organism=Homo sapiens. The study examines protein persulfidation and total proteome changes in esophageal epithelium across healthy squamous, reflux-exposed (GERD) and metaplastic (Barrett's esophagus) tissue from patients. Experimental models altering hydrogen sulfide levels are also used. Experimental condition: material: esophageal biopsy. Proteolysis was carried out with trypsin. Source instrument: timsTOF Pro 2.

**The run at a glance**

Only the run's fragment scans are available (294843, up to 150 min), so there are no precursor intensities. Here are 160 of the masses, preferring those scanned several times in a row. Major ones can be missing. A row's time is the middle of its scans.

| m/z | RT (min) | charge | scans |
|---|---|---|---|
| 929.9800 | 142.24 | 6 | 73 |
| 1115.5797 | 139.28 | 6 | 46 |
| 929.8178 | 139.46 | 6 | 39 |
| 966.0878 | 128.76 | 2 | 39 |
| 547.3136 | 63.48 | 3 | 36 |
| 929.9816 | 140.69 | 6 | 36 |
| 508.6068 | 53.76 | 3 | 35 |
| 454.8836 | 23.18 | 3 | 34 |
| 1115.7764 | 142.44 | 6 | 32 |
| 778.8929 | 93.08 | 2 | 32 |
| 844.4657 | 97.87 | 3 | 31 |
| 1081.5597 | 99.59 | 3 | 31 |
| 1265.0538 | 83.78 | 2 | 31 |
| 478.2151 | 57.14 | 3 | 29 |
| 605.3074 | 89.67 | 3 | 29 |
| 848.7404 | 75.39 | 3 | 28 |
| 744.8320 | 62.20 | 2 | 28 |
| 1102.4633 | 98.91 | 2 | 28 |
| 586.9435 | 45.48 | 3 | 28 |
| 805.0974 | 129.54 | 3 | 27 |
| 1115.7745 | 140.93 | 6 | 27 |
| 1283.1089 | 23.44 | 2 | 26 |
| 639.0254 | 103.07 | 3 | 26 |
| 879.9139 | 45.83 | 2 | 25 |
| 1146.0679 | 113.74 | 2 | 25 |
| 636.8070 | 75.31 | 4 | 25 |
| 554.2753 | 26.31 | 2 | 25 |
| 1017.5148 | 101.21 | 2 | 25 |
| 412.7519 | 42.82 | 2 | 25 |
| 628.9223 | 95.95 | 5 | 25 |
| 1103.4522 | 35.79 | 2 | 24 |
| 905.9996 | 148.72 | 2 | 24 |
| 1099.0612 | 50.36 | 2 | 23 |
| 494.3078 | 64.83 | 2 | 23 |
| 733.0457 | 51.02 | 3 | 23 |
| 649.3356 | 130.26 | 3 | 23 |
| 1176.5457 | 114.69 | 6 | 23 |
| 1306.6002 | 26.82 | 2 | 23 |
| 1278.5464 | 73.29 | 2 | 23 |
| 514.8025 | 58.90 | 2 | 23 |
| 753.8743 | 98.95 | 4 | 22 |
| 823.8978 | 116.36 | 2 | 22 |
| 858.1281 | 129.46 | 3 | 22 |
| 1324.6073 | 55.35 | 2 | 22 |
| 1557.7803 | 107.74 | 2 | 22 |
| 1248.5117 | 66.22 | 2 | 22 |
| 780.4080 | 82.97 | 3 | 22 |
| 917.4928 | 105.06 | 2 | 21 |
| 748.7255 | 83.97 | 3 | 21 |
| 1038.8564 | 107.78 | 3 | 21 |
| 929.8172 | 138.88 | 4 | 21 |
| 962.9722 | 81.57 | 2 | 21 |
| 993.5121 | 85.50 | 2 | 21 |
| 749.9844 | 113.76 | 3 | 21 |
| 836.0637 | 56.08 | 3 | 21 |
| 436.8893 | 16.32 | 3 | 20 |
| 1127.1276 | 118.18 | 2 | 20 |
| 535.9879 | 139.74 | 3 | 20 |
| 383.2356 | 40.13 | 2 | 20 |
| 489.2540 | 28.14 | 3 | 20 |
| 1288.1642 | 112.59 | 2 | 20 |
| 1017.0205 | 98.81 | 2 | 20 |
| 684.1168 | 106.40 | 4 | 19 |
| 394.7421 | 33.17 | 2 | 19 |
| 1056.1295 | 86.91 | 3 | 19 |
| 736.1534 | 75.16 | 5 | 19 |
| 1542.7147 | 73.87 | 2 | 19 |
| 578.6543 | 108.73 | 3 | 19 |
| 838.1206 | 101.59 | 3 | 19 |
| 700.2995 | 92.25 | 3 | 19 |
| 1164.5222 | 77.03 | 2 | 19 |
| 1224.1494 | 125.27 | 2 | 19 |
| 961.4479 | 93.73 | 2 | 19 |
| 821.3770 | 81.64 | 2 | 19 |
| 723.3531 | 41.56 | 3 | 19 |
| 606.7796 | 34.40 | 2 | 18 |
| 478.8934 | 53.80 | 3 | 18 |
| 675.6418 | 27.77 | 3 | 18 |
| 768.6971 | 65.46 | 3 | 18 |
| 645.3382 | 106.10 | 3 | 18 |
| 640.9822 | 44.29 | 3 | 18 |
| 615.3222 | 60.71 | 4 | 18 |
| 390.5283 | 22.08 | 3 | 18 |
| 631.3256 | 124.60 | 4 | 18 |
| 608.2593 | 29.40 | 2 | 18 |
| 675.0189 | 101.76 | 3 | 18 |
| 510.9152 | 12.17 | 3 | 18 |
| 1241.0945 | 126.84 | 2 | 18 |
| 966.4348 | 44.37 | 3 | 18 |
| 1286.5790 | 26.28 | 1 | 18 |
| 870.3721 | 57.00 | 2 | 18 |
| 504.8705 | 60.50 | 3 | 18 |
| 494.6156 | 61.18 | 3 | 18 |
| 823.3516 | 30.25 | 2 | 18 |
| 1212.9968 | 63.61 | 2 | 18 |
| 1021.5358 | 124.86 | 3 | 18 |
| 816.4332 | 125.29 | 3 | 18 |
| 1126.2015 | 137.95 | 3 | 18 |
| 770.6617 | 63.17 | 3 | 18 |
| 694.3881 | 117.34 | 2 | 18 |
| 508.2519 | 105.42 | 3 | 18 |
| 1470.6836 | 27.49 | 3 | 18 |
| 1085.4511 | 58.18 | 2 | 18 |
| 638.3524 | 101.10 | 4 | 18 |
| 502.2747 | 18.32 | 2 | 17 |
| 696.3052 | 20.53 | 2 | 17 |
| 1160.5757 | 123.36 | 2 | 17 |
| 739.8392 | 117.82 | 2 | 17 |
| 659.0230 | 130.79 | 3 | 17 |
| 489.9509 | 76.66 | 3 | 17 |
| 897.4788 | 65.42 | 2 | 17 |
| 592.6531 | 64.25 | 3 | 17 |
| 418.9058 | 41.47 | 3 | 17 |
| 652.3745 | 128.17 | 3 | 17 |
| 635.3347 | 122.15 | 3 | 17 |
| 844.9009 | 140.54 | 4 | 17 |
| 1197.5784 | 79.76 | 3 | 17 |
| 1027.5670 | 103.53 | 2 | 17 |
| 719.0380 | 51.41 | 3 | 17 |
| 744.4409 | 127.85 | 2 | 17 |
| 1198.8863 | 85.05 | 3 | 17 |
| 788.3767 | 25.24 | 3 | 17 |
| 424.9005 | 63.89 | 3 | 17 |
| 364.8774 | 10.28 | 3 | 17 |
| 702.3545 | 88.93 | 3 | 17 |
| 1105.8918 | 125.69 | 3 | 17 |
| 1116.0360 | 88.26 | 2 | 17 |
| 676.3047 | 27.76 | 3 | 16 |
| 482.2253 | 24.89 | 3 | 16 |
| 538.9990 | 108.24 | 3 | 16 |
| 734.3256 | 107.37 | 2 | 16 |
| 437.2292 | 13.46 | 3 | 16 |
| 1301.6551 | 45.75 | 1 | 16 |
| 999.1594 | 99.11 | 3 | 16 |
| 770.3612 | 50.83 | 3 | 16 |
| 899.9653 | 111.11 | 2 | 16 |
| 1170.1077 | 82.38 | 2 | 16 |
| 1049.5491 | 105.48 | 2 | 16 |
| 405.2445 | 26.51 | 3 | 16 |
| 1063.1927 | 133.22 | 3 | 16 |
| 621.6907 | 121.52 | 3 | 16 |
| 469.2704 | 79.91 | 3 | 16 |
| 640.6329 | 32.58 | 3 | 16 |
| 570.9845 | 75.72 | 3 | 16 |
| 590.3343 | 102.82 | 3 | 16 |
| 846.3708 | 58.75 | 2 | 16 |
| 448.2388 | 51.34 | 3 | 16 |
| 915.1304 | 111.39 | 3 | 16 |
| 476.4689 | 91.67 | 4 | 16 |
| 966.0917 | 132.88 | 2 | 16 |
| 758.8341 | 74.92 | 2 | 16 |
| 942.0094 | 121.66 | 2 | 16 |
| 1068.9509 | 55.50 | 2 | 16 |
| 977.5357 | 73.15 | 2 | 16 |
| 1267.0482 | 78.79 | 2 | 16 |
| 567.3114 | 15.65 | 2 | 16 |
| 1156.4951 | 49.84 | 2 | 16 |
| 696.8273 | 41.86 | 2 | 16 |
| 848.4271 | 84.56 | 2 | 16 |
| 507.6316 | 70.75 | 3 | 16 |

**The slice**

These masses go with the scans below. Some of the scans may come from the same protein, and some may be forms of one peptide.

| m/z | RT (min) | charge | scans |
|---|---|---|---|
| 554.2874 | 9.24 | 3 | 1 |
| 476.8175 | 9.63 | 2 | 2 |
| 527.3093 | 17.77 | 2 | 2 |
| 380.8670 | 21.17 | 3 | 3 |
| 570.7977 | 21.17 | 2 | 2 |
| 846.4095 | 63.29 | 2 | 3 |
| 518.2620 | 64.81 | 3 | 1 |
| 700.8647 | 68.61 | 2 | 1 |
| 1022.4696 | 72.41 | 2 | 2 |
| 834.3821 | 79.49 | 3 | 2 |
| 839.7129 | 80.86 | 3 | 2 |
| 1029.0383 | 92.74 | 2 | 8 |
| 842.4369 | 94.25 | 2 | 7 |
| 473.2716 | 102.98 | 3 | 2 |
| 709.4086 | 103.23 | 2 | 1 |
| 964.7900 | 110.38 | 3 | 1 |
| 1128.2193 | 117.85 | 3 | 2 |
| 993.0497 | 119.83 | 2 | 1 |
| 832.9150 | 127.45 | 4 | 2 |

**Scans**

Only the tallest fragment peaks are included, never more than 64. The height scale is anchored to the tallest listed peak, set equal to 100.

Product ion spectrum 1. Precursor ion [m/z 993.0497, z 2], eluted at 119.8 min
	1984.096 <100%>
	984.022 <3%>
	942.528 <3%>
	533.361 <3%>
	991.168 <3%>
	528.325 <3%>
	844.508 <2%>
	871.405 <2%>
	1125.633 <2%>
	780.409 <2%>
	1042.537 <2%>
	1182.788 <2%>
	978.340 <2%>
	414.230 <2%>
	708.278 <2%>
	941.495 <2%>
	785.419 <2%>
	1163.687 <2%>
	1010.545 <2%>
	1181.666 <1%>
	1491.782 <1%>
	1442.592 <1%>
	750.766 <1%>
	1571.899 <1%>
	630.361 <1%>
Matched peaks: nothing assigned
Best hit: no reliable match

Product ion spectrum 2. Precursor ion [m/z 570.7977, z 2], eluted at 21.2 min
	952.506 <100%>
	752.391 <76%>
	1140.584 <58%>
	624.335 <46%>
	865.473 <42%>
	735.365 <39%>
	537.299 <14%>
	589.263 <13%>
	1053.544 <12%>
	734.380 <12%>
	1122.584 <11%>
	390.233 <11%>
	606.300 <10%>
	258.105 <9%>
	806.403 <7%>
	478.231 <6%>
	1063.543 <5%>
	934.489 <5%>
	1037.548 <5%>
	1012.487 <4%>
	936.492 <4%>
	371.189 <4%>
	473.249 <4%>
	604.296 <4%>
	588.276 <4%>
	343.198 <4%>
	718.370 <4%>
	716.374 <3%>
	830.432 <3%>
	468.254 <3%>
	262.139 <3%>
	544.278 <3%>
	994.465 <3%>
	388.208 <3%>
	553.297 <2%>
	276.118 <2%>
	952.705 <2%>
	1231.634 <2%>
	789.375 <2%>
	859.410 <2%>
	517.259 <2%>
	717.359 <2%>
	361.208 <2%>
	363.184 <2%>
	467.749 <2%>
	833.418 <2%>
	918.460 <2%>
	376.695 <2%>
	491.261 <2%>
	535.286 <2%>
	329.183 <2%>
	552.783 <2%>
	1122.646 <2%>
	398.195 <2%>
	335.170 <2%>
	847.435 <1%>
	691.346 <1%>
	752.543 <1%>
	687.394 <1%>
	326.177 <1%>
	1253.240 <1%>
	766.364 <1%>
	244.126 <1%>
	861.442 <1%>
Matched peaks: 262.139 y2, 390.233 y3, 537.299 y4, 624.335 y5, 752.391 y6, 376.695 y6 2+, 865.473 y7, 952.506 y8, 1053.544 y9, 276.118 b3, 517.259 b5, 604.296 b6, 244.126 y2-H2O, 734.380 y6-H2O, 735.365 y6-NH3, 934.489 y8-H2O, 467.749 y8-H2O 2+, 258.105 b3-H2O, 371.189 b4-H2O, 861.442 b8-H2O, 1140.584 precursor, 329.183 internal-SIQ, 478.231 internal-SFKD, 491.261 internal-QSFK
Best hit: STSIQSFKDK
Chance of being right: 99%

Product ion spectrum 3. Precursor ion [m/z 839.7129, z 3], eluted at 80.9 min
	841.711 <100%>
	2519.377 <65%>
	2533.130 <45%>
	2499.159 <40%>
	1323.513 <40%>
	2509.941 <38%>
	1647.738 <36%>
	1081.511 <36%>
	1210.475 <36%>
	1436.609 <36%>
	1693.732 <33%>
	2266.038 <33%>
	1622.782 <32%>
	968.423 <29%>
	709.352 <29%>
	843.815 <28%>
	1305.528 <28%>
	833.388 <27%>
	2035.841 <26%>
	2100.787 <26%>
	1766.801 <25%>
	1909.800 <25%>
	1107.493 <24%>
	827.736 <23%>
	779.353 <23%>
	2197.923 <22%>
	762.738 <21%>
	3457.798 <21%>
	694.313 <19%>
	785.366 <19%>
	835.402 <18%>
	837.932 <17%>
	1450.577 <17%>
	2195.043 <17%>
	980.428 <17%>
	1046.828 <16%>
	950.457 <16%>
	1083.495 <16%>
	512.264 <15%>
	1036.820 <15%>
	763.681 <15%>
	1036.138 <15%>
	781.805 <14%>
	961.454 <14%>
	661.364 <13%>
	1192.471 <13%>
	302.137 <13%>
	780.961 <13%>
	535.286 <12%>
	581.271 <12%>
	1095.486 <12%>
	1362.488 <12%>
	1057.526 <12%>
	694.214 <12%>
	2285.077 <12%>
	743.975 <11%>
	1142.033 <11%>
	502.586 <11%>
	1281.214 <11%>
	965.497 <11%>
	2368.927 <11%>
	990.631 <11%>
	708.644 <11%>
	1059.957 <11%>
Matched peaks: 968.423 y8, 1081.511 y9, 1210.475 b12, 1436.609 b14, 1192.471 b12-H2O, 1305.528 b13-H2O, 1647.738 b16-NH3
Best hit: SSRP[Oxidation]SM[Oxidation]DSEGGSLLLDEDSEVFK
Chance of being right: 35%

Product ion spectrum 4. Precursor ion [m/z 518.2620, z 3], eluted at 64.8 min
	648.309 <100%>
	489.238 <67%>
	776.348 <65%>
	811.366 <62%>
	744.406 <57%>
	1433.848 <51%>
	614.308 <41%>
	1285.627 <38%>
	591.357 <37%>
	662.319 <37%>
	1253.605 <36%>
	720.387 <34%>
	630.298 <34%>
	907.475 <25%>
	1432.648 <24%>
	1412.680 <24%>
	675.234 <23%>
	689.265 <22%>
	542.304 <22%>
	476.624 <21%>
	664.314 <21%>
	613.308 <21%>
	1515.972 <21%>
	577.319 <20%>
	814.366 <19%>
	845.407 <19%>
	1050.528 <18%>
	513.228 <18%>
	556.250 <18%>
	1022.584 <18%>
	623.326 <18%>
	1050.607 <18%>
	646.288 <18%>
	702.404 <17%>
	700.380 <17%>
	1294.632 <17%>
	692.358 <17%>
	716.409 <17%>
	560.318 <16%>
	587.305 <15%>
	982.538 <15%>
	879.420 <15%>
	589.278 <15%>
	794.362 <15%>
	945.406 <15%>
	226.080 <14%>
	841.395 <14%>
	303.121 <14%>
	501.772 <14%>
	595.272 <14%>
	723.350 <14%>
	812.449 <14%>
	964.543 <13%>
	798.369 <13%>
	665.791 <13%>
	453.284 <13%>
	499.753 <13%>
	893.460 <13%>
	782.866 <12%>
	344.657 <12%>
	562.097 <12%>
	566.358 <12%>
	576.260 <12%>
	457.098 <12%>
Matched peaks: 489.238 y4, 776.348 y7, 591.357 b5, 945.406 y8-NH3
Best hit: VHLQLWDTAGQER
Chance of being right: 35%

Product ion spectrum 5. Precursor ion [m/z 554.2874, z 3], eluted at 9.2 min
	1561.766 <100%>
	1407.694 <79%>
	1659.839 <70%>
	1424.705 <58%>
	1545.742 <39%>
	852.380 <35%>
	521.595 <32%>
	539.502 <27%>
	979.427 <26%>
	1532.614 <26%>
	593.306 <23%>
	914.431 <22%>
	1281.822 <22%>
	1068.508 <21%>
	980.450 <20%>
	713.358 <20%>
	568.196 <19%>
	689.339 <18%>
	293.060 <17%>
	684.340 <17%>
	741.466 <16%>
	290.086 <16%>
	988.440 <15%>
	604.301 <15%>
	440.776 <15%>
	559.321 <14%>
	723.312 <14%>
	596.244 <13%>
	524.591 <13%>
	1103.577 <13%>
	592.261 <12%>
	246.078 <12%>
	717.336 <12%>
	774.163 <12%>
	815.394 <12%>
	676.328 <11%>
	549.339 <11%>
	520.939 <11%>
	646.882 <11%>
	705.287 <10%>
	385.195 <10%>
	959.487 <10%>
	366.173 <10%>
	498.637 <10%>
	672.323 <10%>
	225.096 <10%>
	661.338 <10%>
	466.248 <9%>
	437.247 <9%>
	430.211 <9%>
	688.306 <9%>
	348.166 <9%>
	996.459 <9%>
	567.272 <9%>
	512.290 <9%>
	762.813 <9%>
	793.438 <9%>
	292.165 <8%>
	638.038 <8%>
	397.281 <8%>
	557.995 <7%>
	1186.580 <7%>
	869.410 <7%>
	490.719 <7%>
Matched peaks: 869.410 y7, 1068.508 y9, 1424.705 y12, 1561.766 y13, 689.339 b12 2+, 852.380 y7-NH3, 980.450 y8-NH3, 490.719 y8-NH3 2+, 1407.694 y12-NH3
Best hit: VHLDKAQQNN[Deamidated]VEHK
Chance of being right: 30%
Alternatives: VHLDKAQQN[Deamidated]NVEHK (15%)
The site of the modification is ambiguous.

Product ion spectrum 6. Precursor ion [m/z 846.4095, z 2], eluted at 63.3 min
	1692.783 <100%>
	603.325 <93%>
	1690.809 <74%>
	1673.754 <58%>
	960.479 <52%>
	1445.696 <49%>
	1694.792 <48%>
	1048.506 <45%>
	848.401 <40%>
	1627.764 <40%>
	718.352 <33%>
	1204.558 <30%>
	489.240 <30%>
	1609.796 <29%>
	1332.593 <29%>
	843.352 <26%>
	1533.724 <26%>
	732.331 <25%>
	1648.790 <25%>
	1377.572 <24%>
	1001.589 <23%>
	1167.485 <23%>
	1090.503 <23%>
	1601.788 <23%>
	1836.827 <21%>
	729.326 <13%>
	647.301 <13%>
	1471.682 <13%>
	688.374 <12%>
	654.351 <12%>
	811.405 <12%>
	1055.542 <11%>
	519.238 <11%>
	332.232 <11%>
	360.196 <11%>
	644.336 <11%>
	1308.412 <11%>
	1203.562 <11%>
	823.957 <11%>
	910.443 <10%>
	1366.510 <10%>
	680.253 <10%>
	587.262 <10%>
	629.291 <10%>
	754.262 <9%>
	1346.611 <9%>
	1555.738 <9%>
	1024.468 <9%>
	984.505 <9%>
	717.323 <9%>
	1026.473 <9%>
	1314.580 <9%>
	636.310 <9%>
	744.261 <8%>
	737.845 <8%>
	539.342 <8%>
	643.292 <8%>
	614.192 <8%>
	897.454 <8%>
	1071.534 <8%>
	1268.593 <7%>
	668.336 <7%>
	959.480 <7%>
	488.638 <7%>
Matched peaks: 603.325 y5, 718.352 y6, 960.479 y8, 1203.562 y10, 1332.593 y11, 1445.696 y12, 360.196 b3, 489.240 b4, 732.331 b6, 654.351 y6-CH4SO, 1071.534 y9-H2O, 1314.580 y11-H2O, 910.443 b8-CH4SO
Best hit: M[Oxidation]VIENELEDPAIM[Oxidation]R
Chance of being right: 90%

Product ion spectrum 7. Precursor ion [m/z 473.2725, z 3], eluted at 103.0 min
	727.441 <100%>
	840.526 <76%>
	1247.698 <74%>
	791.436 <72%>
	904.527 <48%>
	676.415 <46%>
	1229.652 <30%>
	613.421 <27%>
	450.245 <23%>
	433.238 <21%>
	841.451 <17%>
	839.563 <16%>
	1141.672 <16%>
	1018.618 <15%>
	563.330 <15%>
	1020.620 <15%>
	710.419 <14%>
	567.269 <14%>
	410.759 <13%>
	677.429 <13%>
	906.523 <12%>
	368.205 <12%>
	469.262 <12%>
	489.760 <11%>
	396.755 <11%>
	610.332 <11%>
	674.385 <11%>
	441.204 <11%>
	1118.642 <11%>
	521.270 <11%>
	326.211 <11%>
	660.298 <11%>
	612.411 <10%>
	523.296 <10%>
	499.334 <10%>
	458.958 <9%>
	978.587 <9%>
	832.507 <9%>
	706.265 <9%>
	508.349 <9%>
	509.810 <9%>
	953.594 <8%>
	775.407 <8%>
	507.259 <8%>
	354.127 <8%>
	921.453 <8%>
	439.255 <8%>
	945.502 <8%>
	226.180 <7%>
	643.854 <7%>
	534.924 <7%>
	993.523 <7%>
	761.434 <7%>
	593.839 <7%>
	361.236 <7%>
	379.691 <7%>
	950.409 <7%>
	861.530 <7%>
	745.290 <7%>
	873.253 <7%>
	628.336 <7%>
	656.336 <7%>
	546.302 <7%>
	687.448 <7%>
Matched peaks: 450.245 y3, 563.330 y4, 676.415 y5, 791.436 y6, 904.527 y7, 1118.642 y9, 1247.698 y10, 499.334 y4-CH4SO, 546.302 y4-NH3, 612.411 y5-CH4SO, 727.441 y6-CH4SO, 840.526 y7-CH4SO
Best hit: AVETLLDLIM[Oxidation]KR
Chance of being right: 99%

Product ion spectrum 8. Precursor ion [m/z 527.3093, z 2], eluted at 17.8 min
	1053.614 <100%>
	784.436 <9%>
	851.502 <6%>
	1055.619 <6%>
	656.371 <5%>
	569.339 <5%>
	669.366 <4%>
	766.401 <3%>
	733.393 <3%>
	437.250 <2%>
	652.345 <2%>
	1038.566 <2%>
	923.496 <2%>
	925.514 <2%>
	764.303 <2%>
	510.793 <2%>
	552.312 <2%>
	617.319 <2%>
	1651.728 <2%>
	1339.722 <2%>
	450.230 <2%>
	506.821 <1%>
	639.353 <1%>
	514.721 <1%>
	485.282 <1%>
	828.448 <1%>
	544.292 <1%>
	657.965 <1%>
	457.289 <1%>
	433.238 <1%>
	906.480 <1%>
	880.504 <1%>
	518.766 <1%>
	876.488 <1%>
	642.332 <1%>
Matched peaks: 569.339 y5, 656.371 y6, 784.436 y7, 485.282 b4, 669.366 b6, 552.312 y5-NH3, 923.496 y8-NH3, 652.345 b6-NH3, 457.289 a4, 1053.614 precursor
Best hit: IRQSPSPLR
Chance of being right: 99%

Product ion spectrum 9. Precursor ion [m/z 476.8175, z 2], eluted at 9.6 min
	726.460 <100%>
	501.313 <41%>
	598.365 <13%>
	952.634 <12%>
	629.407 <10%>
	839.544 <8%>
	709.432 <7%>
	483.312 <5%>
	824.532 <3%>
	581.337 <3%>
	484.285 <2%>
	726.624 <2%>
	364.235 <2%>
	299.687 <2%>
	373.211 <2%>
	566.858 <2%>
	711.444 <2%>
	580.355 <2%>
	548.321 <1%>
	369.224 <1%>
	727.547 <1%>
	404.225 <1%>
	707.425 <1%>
Matched peaks: 501.313 y4, 629.407 y5, 726.460 y6, 839.544 y7, 483.312 y4-H2O, 484.285 y4-NH3, 709.432 y6-NH3, 952.634 precursor, 580.355 internal-PKPTR
Best hit: ILPKPTRK
Chance of being right: 99%

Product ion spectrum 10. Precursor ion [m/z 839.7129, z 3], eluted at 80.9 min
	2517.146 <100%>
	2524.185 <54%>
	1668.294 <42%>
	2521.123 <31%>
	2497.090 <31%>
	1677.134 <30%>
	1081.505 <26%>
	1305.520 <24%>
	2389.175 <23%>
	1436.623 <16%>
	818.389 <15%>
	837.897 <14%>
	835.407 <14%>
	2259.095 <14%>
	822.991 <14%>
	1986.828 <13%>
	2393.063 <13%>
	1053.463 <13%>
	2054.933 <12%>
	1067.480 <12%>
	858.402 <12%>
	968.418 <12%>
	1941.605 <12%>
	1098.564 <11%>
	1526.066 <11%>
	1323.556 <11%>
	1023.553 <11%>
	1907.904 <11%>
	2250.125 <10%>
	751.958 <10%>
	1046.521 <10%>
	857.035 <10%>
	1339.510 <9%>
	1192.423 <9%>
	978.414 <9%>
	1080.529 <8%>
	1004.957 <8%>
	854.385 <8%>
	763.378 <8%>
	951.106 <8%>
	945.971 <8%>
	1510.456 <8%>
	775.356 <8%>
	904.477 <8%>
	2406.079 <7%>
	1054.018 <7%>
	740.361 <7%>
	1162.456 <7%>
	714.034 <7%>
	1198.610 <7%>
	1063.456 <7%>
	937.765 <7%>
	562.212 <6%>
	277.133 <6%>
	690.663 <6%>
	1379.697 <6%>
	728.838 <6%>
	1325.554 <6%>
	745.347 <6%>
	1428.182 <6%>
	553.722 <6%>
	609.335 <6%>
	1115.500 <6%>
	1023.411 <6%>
Matched peaks: 609.335 y5, 968.418 y8, 1081.505 y9, 562.212 b11 2+, 1323.556 b13, 1436.623 b14, 775.356 b15 2+, 854.385 y16-NH3 2+, 1305.520 b13-H2O
Best hit: SSRP[Oxidation]SM[Oxidation]DSEGGSLLLDEDSEVFK
Chance of being right: 35%

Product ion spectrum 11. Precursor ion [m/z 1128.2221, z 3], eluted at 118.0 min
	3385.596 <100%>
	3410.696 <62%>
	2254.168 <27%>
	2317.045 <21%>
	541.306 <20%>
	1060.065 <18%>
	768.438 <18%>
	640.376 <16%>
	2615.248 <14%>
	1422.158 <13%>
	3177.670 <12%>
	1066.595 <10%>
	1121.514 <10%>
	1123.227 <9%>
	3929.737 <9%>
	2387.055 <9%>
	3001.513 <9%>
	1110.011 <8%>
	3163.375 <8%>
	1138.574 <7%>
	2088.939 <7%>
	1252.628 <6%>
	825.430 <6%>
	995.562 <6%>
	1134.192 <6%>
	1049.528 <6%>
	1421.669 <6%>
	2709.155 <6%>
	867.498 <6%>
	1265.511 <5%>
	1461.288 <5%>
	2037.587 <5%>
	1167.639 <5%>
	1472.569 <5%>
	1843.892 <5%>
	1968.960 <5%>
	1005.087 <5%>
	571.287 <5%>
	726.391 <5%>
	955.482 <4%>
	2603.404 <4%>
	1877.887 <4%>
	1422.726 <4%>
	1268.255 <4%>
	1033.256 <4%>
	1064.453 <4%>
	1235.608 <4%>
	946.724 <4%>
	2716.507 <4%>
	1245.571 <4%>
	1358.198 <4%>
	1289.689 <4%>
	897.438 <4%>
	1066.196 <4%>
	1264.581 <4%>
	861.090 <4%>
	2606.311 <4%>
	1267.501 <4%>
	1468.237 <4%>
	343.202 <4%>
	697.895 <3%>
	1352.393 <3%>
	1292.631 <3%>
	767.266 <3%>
Matched peaks: 343.202 y3, 541.306 y5, 640.376 y6, 768.438 y7, 867.498 y8, 995.562 y9, 1066.595 y10, 1060.065 y19 2+, 2603.404 y23, 2088.939 b17, 2317.045 b19, 2615.248 b22, 1421.669 b24 2+, 1358.198 y24-NH3 2+
Best hit: [Acetyl]-M[Oxidation]ENM[Oxidation]AEEELLPLEKEEVEVAQVQVPTPAR
Chance of being right: 90%

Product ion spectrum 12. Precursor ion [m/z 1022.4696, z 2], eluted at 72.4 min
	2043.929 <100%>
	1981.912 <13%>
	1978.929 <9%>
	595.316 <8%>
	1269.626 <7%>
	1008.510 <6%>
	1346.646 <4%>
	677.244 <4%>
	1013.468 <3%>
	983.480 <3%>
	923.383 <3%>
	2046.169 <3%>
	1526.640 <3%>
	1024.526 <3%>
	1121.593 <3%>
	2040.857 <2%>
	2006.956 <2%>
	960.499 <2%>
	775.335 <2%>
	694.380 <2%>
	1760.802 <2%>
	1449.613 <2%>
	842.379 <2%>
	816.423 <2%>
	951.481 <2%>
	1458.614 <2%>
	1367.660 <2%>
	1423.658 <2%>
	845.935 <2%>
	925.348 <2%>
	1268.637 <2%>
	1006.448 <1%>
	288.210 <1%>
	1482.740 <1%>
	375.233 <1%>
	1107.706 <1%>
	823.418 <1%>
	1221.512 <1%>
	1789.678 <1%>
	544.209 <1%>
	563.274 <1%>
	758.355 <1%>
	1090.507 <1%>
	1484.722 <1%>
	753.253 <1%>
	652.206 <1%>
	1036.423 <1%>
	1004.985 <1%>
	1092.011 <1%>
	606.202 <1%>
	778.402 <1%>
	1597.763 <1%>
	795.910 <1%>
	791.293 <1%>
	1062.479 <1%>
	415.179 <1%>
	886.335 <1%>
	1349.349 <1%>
Matched peaks: 375.233 y3, 595.316 y5, 694.380 y6, 823.418 y7, 951.481 y8, 1008.510 y9, 1121.593 y10, 1268.637 y11, 1482.740 y13, 415.179 b4, 677.244 b6, 1036.423 b9, 1221.512 b11, 1449.613 b13, 544.209 b5-H2O, 1013.468 precursor-H2O 2+, 2043.929 precursor
Best hit: VADEM[Oxidation]DVM[Oxidation]LGQEVGYSIR
Chance of being right: 99%

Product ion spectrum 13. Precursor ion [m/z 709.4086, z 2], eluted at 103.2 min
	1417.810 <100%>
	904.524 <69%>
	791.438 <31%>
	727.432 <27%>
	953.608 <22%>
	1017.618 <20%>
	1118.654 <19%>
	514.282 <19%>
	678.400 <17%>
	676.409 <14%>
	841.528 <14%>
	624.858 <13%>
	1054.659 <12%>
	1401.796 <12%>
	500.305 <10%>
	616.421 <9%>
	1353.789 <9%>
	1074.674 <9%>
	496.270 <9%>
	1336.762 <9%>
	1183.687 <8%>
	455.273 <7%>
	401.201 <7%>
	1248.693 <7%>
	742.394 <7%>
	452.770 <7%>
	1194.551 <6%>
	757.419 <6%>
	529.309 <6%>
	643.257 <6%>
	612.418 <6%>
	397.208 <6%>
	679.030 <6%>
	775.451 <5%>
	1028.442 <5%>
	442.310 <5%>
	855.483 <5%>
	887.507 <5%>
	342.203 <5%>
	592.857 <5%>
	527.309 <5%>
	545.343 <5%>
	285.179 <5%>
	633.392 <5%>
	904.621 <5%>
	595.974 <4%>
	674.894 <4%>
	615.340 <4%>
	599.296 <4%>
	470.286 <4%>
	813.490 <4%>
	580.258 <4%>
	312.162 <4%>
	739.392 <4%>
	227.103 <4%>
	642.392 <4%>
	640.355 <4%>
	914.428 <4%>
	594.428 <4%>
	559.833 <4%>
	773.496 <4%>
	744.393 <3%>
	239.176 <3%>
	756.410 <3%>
The same neutral mass as scan 7, in a different charge state and at about the same time. Shared peaks include scan 7's y5, y6, y7 and y9.
Matched peaks: 676.409 y5, 791.438 y6, 904.524 y7, 452.770 y7 2+, 1017.618 y8, 1118.654 y9, 559.833 y9 2+, 401.201 b4, 514.282 b5, 742.394 b7, 855.483 b8, 612.418 y5-CH4SO, 887.507 y7-NH3, 953.608 y8-CH4SO, 500.305 y8-H2O 2+, 1054.659 y9-CH4SO, 615.340 y10-H2O 2+, 496.270 b5-H2O, 1417.810 precursor, 342.203 internal-LLD
Best hit: AVETLLDLIM[Oxidation]KR
Chance of being right: 99%

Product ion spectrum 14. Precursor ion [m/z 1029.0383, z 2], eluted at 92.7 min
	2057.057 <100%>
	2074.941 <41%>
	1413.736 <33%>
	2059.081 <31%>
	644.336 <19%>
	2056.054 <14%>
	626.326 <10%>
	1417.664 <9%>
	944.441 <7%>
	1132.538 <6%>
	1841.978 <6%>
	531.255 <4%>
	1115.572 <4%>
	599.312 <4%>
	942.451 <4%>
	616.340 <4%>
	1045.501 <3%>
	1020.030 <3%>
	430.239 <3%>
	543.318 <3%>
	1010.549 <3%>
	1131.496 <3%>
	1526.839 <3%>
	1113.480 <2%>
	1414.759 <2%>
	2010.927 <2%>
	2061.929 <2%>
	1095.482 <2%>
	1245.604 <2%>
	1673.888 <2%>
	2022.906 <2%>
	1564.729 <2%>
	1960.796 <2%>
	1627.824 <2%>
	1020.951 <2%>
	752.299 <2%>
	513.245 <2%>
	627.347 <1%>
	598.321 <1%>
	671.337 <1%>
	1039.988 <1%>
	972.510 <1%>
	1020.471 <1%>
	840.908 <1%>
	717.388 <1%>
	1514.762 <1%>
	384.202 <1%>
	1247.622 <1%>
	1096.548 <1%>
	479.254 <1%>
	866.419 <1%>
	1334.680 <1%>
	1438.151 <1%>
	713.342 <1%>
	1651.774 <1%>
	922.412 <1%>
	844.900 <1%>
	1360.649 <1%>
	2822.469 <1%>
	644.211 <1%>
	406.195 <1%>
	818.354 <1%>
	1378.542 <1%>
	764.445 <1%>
Matched peaks: 430.239 y4, 543.318 y5, 717.388 y7, 1413.736 y14, 1526.839 y15, 1673.888 y16, 1841.978 y18, 531.255 b6, 644.336 b7, 1115.572 b12, 1514.762 b16, 1627.824 b17, 513.245 b6-H2O, 626.326 b7-H2O, 1010.549 b11-H2O, 616.340 a7, 1020.030 precursor-H2O 2+, 2057.057 precursor
Best hit: GGTPAFLPSSLSPQSSLPASR
Chance of being right: 90%

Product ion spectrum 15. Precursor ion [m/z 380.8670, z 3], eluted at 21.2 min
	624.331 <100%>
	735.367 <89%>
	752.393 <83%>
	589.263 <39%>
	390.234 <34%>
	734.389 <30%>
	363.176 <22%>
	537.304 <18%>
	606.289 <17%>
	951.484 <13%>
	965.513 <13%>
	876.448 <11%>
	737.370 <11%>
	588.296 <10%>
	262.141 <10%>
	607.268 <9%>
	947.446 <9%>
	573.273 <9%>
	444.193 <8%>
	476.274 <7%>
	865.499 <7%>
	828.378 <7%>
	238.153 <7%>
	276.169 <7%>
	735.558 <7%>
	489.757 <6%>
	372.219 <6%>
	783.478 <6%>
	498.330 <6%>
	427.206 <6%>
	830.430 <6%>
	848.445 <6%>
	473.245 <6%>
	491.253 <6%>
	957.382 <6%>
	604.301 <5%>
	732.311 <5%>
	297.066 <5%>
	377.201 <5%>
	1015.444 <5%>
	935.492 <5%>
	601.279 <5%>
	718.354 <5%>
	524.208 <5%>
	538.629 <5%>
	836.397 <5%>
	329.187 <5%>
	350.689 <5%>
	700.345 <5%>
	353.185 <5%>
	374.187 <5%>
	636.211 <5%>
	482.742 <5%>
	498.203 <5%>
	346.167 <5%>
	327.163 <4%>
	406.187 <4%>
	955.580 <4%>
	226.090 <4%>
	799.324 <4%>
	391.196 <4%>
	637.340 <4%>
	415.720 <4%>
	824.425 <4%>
Same neutral mass as scan 2, at another charge and at about the same time. Recurring here: that scan's b6, y2, y3, y4, y5 and y6.
Matched peaks: 262.141 y2, 390.234 y3, 537.304 y4, 624.331 y5, 752.393 y6, 604.301 b6, 372.219 y3-H2O, 734.389 y6-H2O, 735.367 y6-NH3, 848.445 y7-NH3, 935.492 y8-NH3, 276.169 internal-FK, 391.196 internal-FKD
Best hit: STSIQSFKDK
Chance of being right: 99%

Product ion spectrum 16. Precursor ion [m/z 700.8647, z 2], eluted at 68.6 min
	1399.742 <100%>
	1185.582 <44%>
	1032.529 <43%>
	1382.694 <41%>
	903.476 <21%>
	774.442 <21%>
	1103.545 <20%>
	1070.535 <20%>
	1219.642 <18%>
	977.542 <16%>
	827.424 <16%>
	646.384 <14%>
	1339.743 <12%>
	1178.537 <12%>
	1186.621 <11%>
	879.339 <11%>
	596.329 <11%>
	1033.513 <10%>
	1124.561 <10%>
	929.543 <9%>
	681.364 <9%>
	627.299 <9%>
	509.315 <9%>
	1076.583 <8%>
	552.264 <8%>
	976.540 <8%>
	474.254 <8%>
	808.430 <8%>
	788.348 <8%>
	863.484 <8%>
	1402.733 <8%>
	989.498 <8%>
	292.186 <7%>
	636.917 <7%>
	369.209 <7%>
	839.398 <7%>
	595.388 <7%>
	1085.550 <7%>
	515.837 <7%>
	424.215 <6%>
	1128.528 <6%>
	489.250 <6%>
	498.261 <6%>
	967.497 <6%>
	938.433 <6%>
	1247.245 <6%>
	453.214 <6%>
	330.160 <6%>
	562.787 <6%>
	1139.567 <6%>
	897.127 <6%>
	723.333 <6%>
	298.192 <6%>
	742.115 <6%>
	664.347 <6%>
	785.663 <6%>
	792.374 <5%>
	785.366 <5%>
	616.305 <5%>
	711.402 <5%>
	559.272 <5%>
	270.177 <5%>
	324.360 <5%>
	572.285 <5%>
Matched peaks: 646.384 y6, 774.442 y7, 903.476 y8, 1032.529 y9, 1103.545 y10, 369.209 b4, 498.261 b5, 627.299 b6, 1085.550 y10-H2O, 270.177 a3
Best hit: [Acetyl]-AALAEEQTEVAVK
Chance of being right: 90%

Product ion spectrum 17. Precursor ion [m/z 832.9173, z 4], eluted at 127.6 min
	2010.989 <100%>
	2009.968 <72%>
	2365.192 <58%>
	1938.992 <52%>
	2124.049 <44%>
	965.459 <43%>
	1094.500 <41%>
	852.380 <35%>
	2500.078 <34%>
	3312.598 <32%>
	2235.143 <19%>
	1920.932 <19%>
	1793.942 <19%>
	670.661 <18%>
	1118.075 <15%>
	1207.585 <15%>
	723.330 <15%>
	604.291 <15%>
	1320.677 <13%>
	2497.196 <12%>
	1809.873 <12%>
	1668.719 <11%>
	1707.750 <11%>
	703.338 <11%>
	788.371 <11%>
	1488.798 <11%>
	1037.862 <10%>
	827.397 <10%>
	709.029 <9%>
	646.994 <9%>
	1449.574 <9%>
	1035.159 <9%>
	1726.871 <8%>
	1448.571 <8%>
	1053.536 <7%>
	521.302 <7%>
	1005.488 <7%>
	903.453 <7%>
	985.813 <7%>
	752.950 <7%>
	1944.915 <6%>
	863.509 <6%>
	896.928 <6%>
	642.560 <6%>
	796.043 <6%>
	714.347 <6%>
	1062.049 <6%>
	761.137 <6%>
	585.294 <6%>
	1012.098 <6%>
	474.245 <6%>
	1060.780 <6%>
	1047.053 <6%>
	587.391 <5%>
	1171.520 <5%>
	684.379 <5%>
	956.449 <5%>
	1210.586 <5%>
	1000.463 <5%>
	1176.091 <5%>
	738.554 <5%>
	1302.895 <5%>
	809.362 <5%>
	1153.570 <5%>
Matched peaks: 723.330 y6, 852.380 y7, 965.459 y8, 1094.500 y9, 1207.585 y10, 604.291 y10 2+, 1320.677 y11, 1809.873 b17, 2235.143 b21, 1118.075 b21 2+, 788.371 y7-CH4SO, 896.928 b17-NH3 2+, 1920.932 b18-NH3
Best hit: IVKPNGEKPD[Dehydrated]EFESGISQALLELEM[Oxidation]NSDLK
Chance of being right: 10%
Alternatives: IVKPNGEKPDEFES[Dehydrated]GISQALLELEM[Oxidation]NSDLK (5%); IVKPNGEKPDEFESGIS[Dehydrated]QALLELEM[Oxidation]NSDLK (5%); IVKPNGEKPDE[Dehydrated]FESGISQALLELEM[Oxidation]NSDLK (5%)
The site of the modification is ambiguous.

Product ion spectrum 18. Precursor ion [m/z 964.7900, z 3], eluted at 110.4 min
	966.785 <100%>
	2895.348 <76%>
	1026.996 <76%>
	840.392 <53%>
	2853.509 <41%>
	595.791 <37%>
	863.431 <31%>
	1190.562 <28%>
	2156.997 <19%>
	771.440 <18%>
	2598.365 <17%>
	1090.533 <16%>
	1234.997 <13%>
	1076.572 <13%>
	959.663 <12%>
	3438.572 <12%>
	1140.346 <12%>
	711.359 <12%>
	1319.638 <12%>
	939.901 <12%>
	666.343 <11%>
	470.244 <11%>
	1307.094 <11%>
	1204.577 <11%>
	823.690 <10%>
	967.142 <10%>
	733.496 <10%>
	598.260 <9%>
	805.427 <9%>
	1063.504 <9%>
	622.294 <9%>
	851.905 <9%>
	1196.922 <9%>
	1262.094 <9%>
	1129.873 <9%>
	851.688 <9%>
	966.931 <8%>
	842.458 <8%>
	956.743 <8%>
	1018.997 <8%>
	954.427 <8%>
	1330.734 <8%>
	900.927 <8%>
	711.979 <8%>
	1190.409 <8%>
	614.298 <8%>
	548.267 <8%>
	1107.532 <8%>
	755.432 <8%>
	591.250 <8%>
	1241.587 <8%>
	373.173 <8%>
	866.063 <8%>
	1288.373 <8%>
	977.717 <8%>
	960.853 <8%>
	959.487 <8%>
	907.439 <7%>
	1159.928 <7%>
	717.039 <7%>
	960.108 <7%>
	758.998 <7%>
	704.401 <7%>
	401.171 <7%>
Matched peaks: 907.439 y7, 1190.562 y10, 595.791 y10 2+, 1026.996 y20 2+, 598.260 b5, 711.359 b6, 840.392 b7
Best hit: ELEPELEPGPGPGSALEPGEEFEIVDR
Chance of being right: 60%

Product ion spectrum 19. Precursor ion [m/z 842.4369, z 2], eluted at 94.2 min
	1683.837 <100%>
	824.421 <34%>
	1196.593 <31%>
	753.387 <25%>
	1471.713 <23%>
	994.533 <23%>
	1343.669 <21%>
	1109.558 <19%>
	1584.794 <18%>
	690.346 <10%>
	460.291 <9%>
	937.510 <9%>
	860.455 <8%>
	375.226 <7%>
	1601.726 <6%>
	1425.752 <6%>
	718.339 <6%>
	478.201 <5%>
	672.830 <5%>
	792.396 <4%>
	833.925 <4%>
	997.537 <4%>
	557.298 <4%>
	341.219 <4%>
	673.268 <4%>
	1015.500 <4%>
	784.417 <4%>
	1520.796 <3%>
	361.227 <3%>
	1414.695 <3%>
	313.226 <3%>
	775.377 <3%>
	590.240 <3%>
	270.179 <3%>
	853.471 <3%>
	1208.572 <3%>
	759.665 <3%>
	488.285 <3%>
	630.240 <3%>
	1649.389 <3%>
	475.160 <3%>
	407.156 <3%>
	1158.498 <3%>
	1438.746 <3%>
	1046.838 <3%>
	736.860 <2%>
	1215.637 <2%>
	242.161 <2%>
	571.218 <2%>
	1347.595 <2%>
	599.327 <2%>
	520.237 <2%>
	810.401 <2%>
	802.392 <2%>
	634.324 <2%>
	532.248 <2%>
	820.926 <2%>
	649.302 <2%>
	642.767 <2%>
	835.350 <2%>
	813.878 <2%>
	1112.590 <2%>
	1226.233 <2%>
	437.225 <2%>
Matched peaks: nothing assigned
Best hit: none found

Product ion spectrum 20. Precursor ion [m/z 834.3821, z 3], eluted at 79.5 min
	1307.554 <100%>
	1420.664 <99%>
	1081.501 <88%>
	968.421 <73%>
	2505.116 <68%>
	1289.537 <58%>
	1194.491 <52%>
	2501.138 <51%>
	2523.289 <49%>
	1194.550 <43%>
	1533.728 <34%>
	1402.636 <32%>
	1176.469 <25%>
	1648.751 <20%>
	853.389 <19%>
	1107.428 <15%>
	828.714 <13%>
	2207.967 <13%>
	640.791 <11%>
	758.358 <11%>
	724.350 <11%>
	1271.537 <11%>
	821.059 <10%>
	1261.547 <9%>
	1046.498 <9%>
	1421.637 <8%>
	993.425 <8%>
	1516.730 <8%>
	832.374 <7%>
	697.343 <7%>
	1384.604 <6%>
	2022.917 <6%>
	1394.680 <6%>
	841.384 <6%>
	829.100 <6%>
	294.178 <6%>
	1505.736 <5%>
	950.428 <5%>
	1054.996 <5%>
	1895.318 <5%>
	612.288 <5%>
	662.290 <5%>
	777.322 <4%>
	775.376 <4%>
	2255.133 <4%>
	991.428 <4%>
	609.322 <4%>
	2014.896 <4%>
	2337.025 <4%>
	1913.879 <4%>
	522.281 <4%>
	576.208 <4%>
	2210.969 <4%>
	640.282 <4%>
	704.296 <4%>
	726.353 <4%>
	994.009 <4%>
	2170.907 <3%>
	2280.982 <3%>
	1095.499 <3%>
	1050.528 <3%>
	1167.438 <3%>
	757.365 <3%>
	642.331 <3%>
Matched peaks: 294.178 y2, 609.322 y5, 724.350 y6, 853.389 y7, 968.421 y8, 1081.501 y9, 1394.680 y12, 726.353 y13 2+, 662.290 b6, 777.322 b7, 1107.428 b11, 1194.491 b12, 1307.554 b13, 1420.664 b14, 1533.728 b15, 1648.751 b16, 2207.967 b21, 950.428 y8-H2O, 1176.469 b12-H2O, 1289.537 b13-H2O, 1402.636 b14-H2O, 758.358 b15-H2O 2+, 1095.499 b21-H2O 2+, 2337.025 b22-H2O, 828.714 precursor-NH3 3+, 2501.138 precursor
Best hit: SSRPSM[Oxidation]DSEGGSLLLDEDSEVFK
Chance of being right: 99%

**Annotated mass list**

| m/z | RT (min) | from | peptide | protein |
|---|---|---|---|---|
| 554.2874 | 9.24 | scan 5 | VHLDKAQQNN[Deamidated]VEHK (only a guess) | RPS7, if the peptide is right |
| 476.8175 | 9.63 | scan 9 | ILPKPTRK | RPS7 |
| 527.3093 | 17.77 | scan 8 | IRQSPSPLR | PDLIM2 |
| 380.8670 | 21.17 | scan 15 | STSIQSFKDK | PLS3 |
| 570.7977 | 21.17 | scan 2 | STSIQSFKDK | PLS3 |
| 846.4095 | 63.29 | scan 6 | M[Oxidation]VIENELEDPAIM[Oxidation]R | PATL1 |
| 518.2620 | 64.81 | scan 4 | VHLQLWDTAGQER (only a guess) | RAB27B, if the peptide is right |
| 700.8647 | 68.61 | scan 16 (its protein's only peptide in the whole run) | [Acetyl]-AALAEEQTEVAVK | TAF5 (rests on one peptide) |
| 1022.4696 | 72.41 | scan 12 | VADEM[Oxidation]DVM[Oxidation]LGQEVGYSIR | DHX15 |
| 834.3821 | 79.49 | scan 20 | SSRPSM[Oxidation]DSEGGSLLLDEDSEVFK | PDLIM2 |
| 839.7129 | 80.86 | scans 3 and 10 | SSRP[Oxidation]SM[Oxidation]DSEGGSLLLDEDSEVFK (only a guess) | PDLIM2, if the peptide is right |
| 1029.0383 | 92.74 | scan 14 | GGTPAFLPSSLSPQSSLPASR | PDLIM2 |
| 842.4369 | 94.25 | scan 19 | unlabelled | - |
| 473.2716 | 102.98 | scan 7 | AVETLLDLIM[Oxidation]KR | RAB27B |
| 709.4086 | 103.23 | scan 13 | AVETLLDLIM[Oxidation]KR | RAB27B |
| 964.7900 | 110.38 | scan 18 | ELEPELEPGPGPGSALEPGEEFEIVDR (uncertain) | RUFY1, if the peptide is right |
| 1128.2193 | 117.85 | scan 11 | [Acetyl]-M[Oxidation]ENM[Oxidation]AEEELLPLEKEEVEVAQVQVPTPAR | TRMT1L |
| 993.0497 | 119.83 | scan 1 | unlabelled | - |
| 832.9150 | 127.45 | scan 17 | IVKPNGEKPD[Dehydrated]EFESGISQALLELEM[Oxidation]NSDLK (only a guess) | RPS7, if the peptide is right |

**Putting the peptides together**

- Scans 8, 14 and 20: 3 peptides of PDZ and LIM domain protein 2 (PDLIM2, Q96JY6). These scans cover residues 69-77, 202-224 and 255-275 of its 352 residues. Scans 3 and 10 may belong here too.